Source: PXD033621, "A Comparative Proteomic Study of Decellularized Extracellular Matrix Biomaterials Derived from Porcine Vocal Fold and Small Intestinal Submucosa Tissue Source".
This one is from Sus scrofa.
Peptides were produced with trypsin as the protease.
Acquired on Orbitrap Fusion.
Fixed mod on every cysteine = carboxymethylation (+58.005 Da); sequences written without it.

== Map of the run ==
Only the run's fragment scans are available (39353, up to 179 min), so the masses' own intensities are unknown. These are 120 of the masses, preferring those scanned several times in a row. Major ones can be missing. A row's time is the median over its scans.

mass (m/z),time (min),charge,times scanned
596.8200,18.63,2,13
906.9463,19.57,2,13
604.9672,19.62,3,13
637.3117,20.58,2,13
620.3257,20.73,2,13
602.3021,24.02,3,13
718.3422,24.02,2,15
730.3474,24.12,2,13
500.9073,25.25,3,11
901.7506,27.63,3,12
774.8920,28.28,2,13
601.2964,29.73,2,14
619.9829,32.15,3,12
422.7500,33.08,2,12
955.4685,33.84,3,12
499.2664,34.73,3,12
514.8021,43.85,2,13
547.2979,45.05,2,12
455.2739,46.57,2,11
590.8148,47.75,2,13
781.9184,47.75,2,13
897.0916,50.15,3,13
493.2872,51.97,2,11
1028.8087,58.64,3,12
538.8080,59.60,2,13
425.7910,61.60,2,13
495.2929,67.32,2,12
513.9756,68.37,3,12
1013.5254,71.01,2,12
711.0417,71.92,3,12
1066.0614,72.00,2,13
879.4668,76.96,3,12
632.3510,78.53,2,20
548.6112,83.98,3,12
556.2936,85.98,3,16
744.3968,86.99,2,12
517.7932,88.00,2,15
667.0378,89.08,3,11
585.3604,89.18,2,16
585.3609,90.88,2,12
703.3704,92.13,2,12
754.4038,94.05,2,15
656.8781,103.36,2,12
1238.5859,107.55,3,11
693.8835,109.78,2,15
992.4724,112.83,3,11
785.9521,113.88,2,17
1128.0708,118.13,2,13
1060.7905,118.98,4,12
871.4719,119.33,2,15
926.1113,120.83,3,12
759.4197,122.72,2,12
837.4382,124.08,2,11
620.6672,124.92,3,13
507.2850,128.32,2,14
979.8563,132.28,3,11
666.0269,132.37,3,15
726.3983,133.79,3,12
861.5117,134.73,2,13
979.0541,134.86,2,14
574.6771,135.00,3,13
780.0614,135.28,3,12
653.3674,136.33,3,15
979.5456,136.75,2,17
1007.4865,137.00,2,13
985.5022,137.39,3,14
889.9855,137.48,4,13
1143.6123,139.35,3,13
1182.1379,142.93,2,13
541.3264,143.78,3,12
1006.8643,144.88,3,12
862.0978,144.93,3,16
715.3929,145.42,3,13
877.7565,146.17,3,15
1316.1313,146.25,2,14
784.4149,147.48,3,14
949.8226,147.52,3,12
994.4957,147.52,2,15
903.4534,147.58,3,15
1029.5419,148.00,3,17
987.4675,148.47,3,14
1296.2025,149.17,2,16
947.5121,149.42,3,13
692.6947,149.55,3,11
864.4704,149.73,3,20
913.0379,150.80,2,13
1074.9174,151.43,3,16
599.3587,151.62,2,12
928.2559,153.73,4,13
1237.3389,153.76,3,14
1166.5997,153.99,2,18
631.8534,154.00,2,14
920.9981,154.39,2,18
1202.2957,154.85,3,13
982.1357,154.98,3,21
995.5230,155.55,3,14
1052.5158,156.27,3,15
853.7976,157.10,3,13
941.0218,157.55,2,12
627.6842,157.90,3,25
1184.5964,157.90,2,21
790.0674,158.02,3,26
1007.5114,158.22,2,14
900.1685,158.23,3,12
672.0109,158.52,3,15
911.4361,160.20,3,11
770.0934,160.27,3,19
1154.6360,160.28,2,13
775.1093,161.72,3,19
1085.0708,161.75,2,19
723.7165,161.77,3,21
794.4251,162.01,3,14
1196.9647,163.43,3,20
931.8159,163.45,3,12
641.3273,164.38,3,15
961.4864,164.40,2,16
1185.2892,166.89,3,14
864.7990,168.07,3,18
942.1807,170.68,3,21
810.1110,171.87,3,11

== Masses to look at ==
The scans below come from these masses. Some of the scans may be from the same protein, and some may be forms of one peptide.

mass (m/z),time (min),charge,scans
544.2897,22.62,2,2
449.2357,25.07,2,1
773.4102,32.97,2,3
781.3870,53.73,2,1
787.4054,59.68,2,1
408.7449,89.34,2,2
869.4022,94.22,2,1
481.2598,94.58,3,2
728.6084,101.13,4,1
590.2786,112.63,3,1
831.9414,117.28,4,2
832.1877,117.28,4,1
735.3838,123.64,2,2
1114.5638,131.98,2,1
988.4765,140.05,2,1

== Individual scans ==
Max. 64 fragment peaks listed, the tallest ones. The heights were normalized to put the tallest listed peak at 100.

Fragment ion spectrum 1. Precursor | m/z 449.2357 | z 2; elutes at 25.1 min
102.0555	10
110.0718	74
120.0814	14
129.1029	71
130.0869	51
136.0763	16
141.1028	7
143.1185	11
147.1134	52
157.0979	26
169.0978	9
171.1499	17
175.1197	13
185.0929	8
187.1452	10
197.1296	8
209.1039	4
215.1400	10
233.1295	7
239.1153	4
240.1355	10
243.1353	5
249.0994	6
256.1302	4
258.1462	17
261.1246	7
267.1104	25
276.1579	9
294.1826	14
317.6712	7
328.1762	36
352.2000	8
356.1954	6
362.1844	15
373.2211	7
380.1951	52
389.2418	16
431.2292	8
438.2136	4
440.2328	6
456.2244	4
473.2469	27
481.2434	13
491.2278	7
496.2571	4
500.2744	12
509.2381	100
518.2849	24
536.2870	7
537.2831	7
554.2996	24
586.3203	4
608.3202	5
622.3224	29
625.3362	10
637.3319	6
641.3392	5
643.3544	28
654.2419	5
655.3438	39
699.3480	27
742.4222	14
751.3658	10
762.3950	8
Fragment ions:
a1 102.0555
Imm-H 110.0718
y1-H2O 129.1029
y1-NH3 130.0869
y1 147.1134
a2 215.1400
int HE-CO 239.1153
b2 243.1353
int HE-H2O 249.0994
y2-H2O 258.1462
int HE 267.1104
y2 276.1579
y5 2+ 328.1762
a3 352.2000
b3-H2O 362.1844
b3 380.1951
y3 389.2418
parent-H2O 2+ 440.2328
a4 481.2434
b4-H2O 491.2278
y4-H2O 500.2744
b4 509.2381
y4 518.2849
b5 622.3224
y5-H2O 637.3319
y5 655.3438
b6 751.3658
Rank 1: [+27.9949]-TIHELEK (60%) / T[+27.9949]IHELEK (20%)
These differ only in where the modification sits.
Protein: Myosin-7 (MYH7, P79293), if the peptide is right

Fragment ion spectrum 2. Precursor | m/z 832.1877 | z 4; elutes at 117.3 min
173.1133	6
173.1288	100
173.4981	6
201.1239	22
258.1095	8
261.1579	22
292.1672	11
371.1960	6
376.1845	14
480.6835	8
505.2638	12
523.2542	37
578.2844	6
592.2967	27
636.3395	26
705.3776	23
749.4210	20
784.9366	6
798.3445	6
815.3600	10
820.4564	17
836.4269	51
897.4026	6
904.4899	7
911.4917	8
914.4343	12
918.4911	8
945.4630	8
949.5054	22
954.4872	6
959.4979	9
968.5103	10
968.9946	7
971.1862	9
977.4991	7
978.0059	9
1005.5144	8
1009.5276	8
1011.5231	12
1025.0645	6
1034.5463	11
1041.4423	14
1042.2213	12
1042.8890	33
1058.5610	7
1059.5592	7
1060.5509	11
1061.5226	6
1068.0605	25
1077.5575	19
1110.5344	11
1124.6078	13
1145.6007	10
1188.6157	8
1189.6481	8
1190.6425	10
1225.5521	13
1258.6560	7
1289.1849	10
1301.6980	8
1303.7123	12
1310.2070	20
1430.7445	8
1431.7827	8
Fragment ions:
a2 173.1288
b2 201.1239
int EQ 258.1095
y2 261.1579
int YK 292.1672
int LEQ 371.1960
y3 376.1845
y4 523.2542
b5 578.2844
y5 636.3395
y6 749.4210
y13 2+ 784.9366
y7 820.4564
y8 949.5054
y16-H2O 2+ 968.5103
y16-NH3 2+ 968.9946
y16 2+ 977.4991
y16 2+ isotope 978.0059
b17 2+ 1011.5231
y26 3+ 1042.2213
y9-H2O 1059.5592
y9-NH3 1060.5509
b18 2+ 1068.0605
y9 1077.5575
b19 2+ 1124.6078
b10 1145.6007
b20 2+ 1188.6157
y10 1190.6425
b11 1258.6560
y22-NH3 2+ 1301.6980
y11 1303.7123
y22 2+ 1310.2070
y12 1431.7827
Rank 1: SIVDYKPNLDLLEQQHQLIQEALIFDNK at M+1 (85%)
Protein: Alpha-actinin-4 isoform 1 (A0A481CHK3)

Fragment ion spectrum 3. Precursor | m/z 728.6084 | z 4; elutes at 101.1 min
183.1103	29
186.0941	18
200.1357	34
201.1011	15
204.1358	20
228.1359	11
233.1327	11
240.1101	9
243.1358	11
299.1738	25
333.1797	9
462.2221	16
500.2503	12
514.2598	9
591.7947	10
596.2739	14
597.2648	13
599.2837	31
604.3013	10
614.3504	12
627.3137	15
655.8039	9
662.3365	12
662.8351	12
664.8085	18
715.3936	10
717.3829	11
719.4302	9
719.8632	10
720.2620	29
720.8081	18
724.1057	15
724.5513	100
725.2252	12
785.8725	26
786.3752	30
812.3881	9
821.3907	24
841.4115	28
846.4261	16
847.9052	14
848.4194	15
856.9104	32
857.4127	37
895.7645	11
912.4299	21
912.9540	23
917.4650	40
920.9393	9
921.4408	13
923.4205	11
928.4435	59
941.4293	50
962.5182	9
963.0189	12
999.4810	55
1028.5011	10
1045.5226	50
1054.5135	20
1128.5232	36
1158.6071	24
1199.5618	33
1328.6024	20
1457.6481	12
Fragment ions:
y2 204.1358
b2 243.1358
y3 333.1797
y4 462.2221
y5 599.2837
y12-H2O 2+ 655.8039
b12-NH3 2+ 662.8351
y12 2+ 664.8085
y13-NH3 2+ 720.8081
parent-H2O 4+ 724.1057
y14 2+ 785.8725
y14 2+ isotope 786.3752
y15-H2O 2+ 812.3881
y15 2+ 821.3907
y7 841.4115
b15-NH3 2+ 848.4194
y8 928.4435
y9 999.4810
y10 1128.5232
y11 1199.5618
y12 1328.6024
y13 1457.6481
Rank 1: Q[+0.9840]LEAEKLELQSALEEAEASLEHEEGK (75%) / QLEAEKLELQSALEEAEASLEHEEGK at M+1 (10%) / QLEAEKLELQ[+0.9840]SALEEAEASLEHEEGK (5%)
Protein: Myosin-7 (MYH7, P79293)

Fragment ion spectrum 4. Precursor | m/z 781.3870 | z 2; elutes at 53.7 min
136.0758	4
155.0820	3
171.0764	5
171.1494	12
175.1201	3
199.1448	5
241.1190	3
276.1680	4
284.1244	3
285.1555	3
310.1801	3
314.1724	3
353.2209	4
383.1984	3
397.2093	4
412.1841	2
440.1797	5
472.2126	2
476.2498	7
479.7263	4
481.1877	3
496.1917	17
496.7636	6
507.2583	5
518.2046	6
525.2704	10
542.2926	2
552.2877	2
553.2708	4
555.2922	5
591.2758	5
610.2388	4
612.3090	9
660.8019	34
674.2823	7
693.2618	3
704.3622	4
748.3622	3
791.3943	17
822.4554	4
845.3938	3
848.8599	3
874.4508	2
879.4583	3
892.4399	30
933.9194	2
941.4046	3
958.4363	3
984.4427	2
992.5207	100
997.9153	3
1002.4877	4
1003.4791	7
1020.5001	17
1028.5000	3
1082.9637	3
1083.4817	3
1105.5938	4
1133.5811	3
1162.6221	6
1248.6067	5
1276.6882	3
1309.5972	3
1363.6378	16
Fragment ions:
a2 171.1494
y1 175.1201
b2 199.1448
y2 276.1680
b3 314.1724
y4 476.2498
y5 591.2758
y6 704.3622
y7 791.3943
y8 892.4399
y9-H2O 1002.4877
y9-NH3 1003.4791
y9 1020.5001
y10 1133.5811
y11 1248.6067
y12 1363.6378
Rank 1: VVDS[+27.9949]LQTSLDAETR (90%)
Protein: Myosin-7 (MYH7, P79293)

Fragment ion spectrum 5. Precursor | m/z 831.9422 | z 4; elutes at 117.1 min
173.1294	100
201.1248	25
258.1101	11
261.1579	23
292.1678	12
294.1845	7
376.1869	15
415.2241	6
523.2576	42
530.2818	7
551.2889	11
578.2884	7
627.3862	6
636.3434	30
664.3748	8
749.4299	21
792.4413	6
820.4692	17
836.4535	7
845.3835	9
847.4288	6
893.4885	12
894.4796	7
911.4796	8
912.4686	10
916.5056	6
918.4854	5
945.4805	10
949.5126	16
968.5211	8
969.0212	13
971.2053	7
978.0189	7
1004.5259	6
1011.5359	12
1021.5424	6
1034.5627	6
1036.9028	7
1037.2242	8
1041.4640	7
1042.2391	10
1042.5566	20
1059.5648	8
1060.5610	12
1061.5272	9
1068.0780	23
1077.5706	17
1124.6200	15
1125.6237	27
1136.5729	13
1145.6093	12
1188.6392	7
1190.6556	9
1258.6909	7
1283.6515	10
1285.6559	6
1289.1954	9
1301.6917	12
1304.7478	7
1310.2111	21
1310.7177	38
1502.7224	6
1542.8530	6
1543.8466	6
Fragment ions:
a2 173.1294
b2 201.1248
int EQ 258.1101
y2 261.1579
int YK 292.1678
y3 376.1869
b4 415.2241
y4 523.2576
y9-H2O 2+ 530.2818
b5 578.2884
y5 636.3434
y6 749.4299
y7 820.4692
y23 3+ 916.5056
y8 949.5126
y16-H2O 2+ 968.5211
y16-H2O 2+ isotope 969.0212
b17 2+ 1011.5359
y26 3+ 1042.2391
y9-H2O 1059.5648
b18 2+ 1068.0780
y9 1077.5706
b19 2+ 1124.6200
b10 1145.6093
b20 2+ 1188.6392
y10 1190.6556
b11 1258.6909
y22-NH3 2+ 1301.6917
y22 2+ 1310.2111
y22 2+ isotope 1310.7177
Rank 1: SIVDYKPNLDLLEQQHQLIQEALIFDNK (99%)
Protein: Alpha-actinin-4 isoform 1 (A0A481CHK3)

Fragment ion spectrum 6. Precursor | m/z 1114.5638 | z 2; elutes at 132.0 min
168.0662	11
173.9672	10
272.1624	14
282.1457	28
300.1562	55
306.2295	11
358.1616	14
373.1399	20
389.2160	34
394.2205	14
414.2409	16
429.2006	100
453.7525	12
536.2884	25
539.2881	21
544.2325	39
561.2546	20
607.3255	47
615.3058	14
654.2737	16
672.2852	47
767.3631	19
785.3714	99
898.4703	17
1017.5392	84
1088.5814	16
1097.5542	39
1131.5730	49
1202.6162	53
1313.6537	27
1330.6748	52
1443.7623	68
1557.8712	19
Fragment ions:
a3 272.1624
b3-H2O 282.1457
b3 300.1562
int LED 358.1616
int EDQ 373.1399
y4 389.2160
b4 429.2006
y5 536.2884
b5 544.2325
y6 607.3255
b6-H2O 654.2737
b6 672.2852
b7-H2O 767.3631
b7 785.3714
y10 1017.5392
b10 1097.5542
y11 1131.5730
y12 1202.6162
y13-NH3 1313.6537
y13 1330.6748
y14 1443.7623
Rank 1: [+27.9949]-GTLEDQIIQANPALEAFGNAK (85%)
Protein: Myosin-7 (MYH7, P79293)

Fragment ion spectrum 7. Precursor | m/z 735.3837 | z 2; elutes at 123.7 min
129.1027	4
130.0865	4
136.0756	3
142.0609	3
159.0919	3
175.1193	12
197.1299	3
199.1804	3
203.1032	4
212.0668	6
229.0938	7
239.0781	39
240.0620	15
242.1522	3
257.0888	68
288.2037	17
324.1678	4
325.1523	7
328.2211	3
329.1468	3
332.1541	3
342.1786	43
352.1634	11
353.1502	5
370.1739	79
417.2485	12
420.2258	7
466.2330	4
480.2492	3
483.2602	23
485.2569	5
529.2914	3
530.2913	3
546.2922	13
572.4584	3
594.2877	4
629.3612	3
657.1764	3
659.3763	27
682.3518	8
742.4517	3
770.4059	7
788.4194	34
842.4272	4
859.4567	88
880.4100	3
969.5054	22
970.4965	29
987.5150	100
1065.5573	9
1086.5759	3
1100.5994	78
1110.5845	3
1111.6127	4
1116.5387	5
Fragment ions:
y1 175.1193
a2 229.0938
b2-H2O 239.0781
b2-NH3 240.0620
int LQ 242.1522
b2 257.0888
y2 288.2037
int QAE 329.1468
a3 342.1786
b3-H2O 352.1634
b3-NH3 353.1502
b3 370.1739
y3 417.2485
b4-NH3 466.2330
b4 483.2602
y8-H2O 2+ 485.2569
y4 546.2922
b5-NH3 594.2877
y5 659.3763
b6 682.3518
y6-H2O 770.4059
y6 788.4194
y7-NH3 842.4272
y7 859.4567
y8-H2O 969.5054
y8-NH3 970.4965
y8 987.5150
y9 1100.5994
Rank 1: [+27.9949]-NNLLQAELEELR (65%)
Protein: Myosin-7 (MYH7, P79293), if the peptide is right

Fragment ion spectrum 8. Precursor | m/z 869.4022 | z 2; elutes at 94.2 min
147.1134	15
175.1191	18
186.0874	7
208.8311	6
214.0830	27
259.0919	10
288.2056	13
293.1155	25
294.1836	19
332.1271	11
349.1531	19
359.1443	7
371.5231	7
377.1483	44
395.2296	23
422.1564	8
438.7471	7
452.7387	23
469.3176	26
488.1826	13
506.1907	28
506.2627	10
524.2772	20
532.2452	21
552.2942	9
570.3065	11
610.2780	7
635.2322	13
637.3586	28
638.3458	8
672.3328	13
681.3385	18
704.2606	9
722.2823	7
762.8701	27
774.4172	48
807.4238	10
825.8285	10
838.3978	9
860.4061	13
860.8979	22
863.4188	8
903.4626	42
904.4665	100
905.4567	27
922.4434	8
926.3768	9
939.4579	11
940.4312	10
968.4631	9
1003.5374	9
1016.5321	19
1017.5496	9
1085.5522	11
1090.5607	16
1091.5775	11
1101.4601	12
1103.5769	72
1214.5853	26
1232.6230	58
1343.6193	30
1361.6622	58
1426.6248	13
Fragment ions:
y1 147.1134
a2 186.0874
b2 214.0830
int EE 259.0919
int YE 293.1155
y2 294.1836
a3 349.1531
b3 377.1483
y3 395.2296
int YEE 422.1564
b4-H2O 488.1826
b4 506.1907
y4-H2O 506.2627
y4 524.2772
y9 2+ 552.2942
b5 635.2322
y5 637.3586
y11-H2O 2+ 672.3328
y11 2+ 681.3385
b6-H2O 704.2606
y12 2+ 762.8701
y6 774.4172
parent-H2O 2+ 860.4061
parent-NH3 2+ 860.8979
y7 903.4626
y8 1016.5321
b9 1101.4601
y9 1103.5769
y10 1232.6230
y11 1361.6622
b12-H2O 1426.6248
Rank 1: [+27.9949]-NAYEESLEHLETFK (90%)
Protein: Myosin-7 (MYH7, P79293)

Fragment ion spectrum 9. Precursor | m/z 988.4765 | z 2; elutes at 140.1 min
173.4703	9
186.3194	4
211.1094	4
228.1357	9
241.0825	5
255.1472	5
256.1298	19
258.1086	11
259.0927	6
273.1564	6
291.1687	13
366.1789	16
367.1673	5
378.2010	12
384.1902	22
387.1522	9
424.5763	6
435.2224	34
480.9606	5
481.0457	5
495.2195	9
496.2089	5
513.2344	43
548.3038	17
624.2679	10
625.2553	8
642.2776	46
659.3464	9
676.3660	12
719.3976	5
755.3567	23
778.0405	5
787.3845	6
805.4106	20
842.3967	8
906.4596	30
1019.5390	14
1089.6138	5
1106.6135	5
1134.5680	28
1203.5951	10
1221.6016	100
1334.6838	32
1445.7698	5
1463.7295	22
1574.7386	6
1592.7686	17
Fragment ions:
a2 228.1357
int EE-H2O 241.0825
b2 256.1298
int QE 258.1086
int EE 259.0927
y3-H2O 273.1564
y3 291.1687
b3-H2O 366.1789
b3-NH3 367.1673
y4 378.2010
b3 384.1902
int QEE 387.1522
y5 435.2224
b4-H2O 495.2195
b4-NH3 496.2089
b4 513.2344
y6 548.3038
b5-H2O 624.2679
b5-NH3 625.2553
b5 642.2776
y7-NH3 659.3464
y7 676.3660
b6 755.3567
y8 805.4106
b7 842.3967
y9 906.4596
y10 1019.5390
y11 1134.5680
y12-H2O 1203.5951
y12 1221.6016
y13 1334.6838
y14 1463.7295
y15 1592.7686
Rank 1: [+27.9949]-NLQEEISDLTEQLGSSGK (65%)
Protein: Myosin-7 (MYH7, P79293), if the peptide is right

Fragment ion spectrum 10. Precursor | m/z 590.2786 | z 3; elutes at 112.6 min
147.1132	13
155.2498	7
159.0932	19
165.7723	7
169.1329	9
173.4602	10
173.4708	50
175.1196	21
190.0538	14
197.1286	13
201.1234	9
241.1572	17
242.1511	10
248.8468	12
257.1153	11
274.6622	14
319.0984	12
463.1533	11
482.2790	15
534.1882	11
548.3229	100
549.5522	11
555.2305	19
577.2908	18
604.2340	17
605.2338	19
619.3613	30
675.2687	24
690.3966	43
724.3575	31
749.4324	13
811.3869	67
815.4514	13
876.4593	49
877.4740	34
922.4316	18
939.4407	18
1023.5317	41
Fragment ions:
y1 175.1196
b2 257.1153
y4 2+ 274.6622
int DAEM[+15.9949] 463.1533
y4 548.3229
b5 604.2340
y5 619.3613
b6 675.2687
y6 690.3966
y8 876.4593
y9 1023.5317
Rank 1: [+42.0106]-VDAEM[+15.9949]AAFGEAAPYLR (99%)
Protein: Myosin-7 (MYH7, P79293)

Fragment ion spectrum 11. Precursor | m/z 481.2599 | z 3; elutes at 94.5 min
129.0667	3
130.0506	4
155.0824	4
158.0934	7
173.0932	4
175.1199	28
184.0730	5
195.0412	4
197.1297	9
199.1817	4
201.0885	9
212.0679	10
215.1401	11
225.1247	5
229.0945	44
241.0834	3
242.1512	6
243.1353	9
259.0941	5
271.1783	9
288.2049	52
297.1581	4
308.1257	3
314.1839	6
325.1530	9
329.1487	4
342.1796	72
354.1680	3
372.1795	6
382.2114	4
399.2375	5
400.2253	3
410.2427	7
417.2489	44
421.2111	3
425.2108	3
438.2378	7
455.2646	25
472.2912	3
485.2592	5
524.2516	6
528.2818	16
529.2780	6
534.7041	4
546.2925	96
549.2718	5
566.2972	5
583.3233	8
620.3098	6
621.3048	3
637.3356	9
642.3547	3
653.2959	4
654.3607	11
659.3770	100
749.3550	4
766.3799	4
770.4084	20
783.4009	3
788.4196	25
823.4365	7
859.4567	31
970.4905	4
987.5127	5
Fragment ions:
y1-NH3 158.0934
int AE-CO 173.0932
y1 175.1199
int AE 201.0885
b2-NH3 212.0679
int EL-CO 215.1401
int EL-H2O 225.1247
b2 229.0945
int EE-H2O 241.0834
int LQ 242.1512
int EL 243.1353
int EE 259.0941
y2-NH3 271.1783
y2 288.2049
a3 314.1839
b3-NH3 325.1530
int QAE 329.1487
b3 342.1796
int ELE-H2O 354.1680
int ELE 372.1795
y3-H2O 399.2375
y3-NH3 400.2253
y3 417.2489
b4-NH3 438.2378
b4 455.2646
y8-H2O 2+ 485.2592
y4-H2O 528.2818
y4 546.2925
b5-NH3 566.2972
b5 583.3233
b6-NH3 637.3356
y5-NH3 642.3547
b6 654.3607
y5 659.3770
b7-NH3 766.3799
y6-H2O 770.4084
b7 783.4009
y6 788.4196
y7 859.4567
y8-NH3 970.4905
y8 987.5127
Rank 1: NNLLQAELEELR (99%)
Protein: Myosin-7 (MYH7, P79293)

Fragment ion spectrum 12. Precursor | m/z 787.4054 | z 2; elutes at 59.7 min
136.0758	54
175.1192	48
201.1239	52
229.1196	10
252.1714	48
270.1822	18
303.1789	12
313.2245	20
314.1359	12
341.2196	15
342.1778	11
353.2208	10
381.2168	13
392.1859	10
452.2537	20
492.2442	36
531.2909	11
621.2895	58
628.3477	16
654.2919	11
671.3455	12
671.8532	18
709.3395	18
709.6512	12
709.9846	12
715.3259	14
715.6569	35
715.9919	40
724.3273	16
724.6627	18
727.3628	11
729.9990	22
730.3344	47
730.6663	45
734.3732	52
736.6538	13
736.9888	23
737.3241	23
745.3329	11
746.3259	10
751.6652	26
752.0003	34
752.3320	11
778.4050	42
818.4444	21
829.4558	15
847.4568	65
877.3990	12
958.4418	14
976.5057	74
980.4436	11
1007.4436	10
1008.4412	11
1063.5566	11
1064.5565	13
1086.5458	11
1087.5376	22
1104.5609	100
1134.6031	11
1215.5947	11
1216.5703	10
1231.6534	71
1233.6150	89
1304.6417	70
Fragment ions:
y1 175.1192
b2-H2O 252.1714
b2 270.1822
a3 313.2245
b3 341.2196
b4-H2O 452.2537
y4 492.2442
y5 621.2895
b6 727.3628
y6 734.3732
parent-H2O 2+ 778.4050
y7-H2O 829.4558
y7 847.4568
y8 976.5057
b9-H2O 1064.5565
y9-H2O 1086.5458
y9-NH3 1087.5376
y9 1104.5609
y10-H2O 1215.5947
y10-NH3 1216.5703
y10 1233.6150
y11 1304.6417
Rank 1: [+27.9949]-KLAEQELIETSER (85%)
Protein: Myosin-7 (MYH7, P79293)

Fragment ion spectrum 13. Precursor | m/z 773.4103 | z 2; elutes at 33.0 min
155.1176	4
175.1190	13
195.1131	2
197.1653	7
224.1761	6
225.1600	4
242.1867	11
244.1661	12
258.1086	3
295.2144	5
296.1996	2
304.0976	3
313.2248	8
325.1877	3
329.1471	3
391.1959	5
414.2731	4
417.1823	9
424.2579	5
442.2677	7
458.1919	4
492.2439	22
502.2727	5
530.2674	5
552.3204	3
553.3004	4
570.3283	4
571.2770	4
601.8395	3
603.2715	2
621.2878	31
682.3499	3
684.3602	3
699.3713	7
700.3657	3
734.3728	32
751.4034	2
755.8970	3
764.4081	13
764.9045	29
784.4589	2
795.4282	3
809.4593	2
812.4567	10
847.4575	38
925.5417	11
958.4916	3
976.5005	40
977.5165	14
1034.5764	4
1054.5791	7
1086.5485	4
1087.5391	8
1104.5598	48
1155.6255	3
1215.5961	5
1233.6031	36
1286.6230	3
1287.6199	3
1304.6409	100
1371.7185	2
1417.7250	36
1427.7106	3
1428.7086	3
Against scan 12, the neutral mass is about 27.99 Da lighter. Recurring here: scan 12's y4, y5, y6, y7, y8, y9, y10 and y11. Shifted by that mass: scan 12's b2 to 242.1867, b3 to 313.2248, b6 to 699.3713.
Fragment ions:
y1 175.1190
b2-H2O 224.1761
b2-NH3 225.1600
b2 242.1867
int EQ 258.1086
b3-H2O 295.2144
b3-NH3 296.1996
b3 313.2248
int AEQ 329.1471
y3 391.1959
a4 414.2731
b4-H2O 424.2579
b4 442.2677
int AEQE 458.1919
y4 492.2439
b5-H2O 552.3204
b5-NH3 553.3004
b5 570.3283
y5-H2O 603.2715
y5 621.2878
b6-NH3 682.3499
b6 699.3713
y12-H2O 2+ 700.3657
y6 734.3728
parent-H2O 2+ 764.4081
parent-NH3 2+ 764.9045
a7 784.4589
b7-NH3 795.4282
b7 812.4567
y7 847.4575
b8 925.5417
y8-H2O 958.4916
y8 976.5005
b9 1054.5791
y9-H2O 1086.5485
y9-NH3 1087.5391
y9 1104.5598
b10 1155.6255
y10-H2O 1215.5961
y10 1233.6031
y11-H2O 1286.6230
y11-NH3 1287.6199
y11 1304.6409
b12 1371.7185
y12 1417.7250
Rank 1: KLAEQELIETSER (99%)
Protein: Myosin-7 (MYH7, P79293)

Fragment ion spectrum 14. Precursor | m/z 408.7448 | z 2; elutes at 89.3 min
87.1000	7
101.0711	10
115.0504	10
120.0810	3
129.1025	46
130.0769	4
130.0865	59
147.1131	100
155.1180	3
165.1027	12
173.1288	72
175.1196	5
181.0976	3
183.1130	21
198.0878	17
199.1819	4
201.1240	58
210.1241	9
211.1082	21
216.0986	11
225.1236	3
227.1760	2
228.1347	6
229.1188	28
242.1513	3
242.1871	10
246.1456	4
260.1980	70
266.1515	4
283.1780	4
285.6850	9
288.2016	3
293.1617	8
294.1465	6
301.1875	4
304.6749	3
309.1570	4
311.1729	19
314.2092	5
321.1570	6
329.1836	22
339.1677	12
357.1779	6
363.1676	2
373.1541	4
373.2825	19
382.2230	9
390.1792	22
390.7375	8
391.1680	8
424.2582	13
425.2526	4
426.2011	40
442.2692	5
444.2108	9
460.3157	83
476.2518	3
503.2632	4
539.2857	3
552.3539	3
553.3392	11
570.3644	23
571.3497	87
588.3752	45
Fragment ions:
Imm-Q 101.0711
y1-H2O 129.1025
y1-NH3 130.0865
y1 147.1131
int QS-H2O 198.0878
int LL-CO 199.1819
a2 201.1240
b2-H2O 211.1082
int QS 216.0986
int LL 227.1760
b2 229.1188
int LQ 242.1513
y2-H2O 242.1871
y2 260.1980
y5-H2O 2+ 285.6850
int SLL 314.2092
a3 329.1836
b3-H2O 339.1677
b3 357.1779
y3 373.2825
b4-H2O 426.2011
int LQSL 442.2692
b4 444.2108
y4 460.3157
b5-H2O 539.2857
y5-H2O 570.3644
y5-NH3 571.3497
y5 588.3752
Rank 1: [+27.9949]-SLQSLLK (80%) / S[+27.9949]LQSLLK (5%)
These differ only in where the modification sits.
Protein: Myosin-7 (MYH7, P79293)

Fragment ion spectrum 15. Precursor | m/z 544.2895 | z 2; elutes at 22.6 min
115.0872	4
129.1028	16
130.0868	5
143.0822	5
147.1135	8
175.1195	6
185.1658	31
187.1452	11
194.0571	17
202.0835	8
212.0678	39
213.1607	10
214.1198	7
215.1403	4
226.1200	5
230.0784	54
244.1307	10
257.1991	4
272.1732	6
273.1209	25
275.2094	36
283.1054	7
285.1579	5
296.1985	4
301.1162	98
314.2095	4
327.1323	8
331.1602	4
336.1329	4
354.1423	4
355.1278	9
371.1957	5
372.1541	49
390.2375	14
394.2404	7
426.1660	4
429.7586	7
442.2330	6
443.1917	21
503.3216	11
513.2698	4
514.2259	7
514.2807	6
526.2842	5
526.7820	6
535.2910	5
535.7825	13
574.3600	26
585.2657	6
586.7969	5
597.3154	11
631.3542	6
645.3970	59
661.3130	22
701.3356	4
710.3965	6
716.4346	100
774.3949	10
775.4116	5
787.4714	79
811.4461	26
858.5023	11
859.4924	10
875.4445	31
Fragment ions:
int AA-CO 115.0872
y1-H2O 129.1028
y1-NH3 130.0868
int AA 143.0822
y1 147.1135
a2 202.0835
b2-H2O 212.0678
int AAA 214.1198
b2 230.0784
int DK 244.1307
y2-H2O 257.1991
a3 273.1209
y2 275.2094
b3-H2O 283.1054
int AAAA 285.1579
b3 301.1162
b4-H2O 354.1423
b4-NH3 355.1278
int AALD 371.1957
b4 372.1541
y3 390.2375
y8 2+ 394.2404
b5-NH3 426.1660
y9 2+ 429.7586
b5 443.1917
y4 503.3216
b6 514.2259
parent-H2O 2+ 535.2910
parent-NH3 2+ 535.7825
y5 574.3600
b7 585.2657
y6 645.3970
y7 716.4346
y8 787.4714
y9 858.5023
Rank 1: [+27.9949]-SNAAAAALDKK (85%)
Protein: Myosin-7 (MYH7, P79293)

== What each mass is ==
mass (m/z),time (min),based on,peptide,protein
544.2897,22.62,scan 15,[+27.9949]-SNAAAAALDKK,MYH7
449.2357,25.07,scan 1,[+27.9949]-TIHELEK (uncertain),"MYH7, if the peptide is right"
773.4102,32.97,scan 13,KLAEQELIETSER,MYH7
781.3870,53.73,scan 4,VVDS[+27.9949]LQTSLDAETR,MYH7
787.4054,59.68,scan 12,[+27.9949]-KLAEQELIETSER,MYH7
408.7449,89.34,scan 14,[+27.9949]-SLQSLLK (site uncertain),MYH7
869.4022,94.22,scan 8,[+27.9949]-NAYEESLEHLETFK,MYH7
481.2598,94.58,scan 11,NNLLQAELEELR,MYH7
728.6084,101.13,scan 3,Q[+0.9840]LEAEKLELQSALEEAEASLEHEEGK (modification uncertain),MYH7
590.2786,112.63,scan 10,[+42.0106]-VDAEM[+15.9949]AAFGEAAPYLR,MYH7
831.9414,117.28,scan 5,SIVDYKPNLDLLEQQHQLIQEALIFDNK,Alpha-actinin-4 isoform 1 (A0A481CHK3)
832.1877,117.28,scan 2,SIVDYKPNLDLLEQQHQLIQEALIFDNK at M+1,Alpha-actinin-4 isoform 1 (A0A481CHK3)
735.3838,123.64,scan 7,[+27.9949]-NNLLQAELEELR (uncertain),"MYH7, if the peptide is right"
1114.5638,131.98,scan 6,[+27.9949]-GTLEDQIIQANPALEAFGNAK,MYH7
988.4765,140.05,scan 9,[+27.9949]-NLQEEISDLTEQLGSSGK (uncertain),"MYH7, if the peptide is right"

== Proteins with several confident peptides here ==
- Scans 3, 4, 6, 8, 10, 11, 12, 13, 14 and 15: 9 peptides of Myosin-7 (MYH7, P79293). These scans cover residues 2-17, 214-234, 1435-1445, 1486-1499, 1532-1557, 1593-1606, 1645-1651, 1678-1689 and 1700-1712 of its 1935 residues. Scans 1, 7 and 9 may belong here too.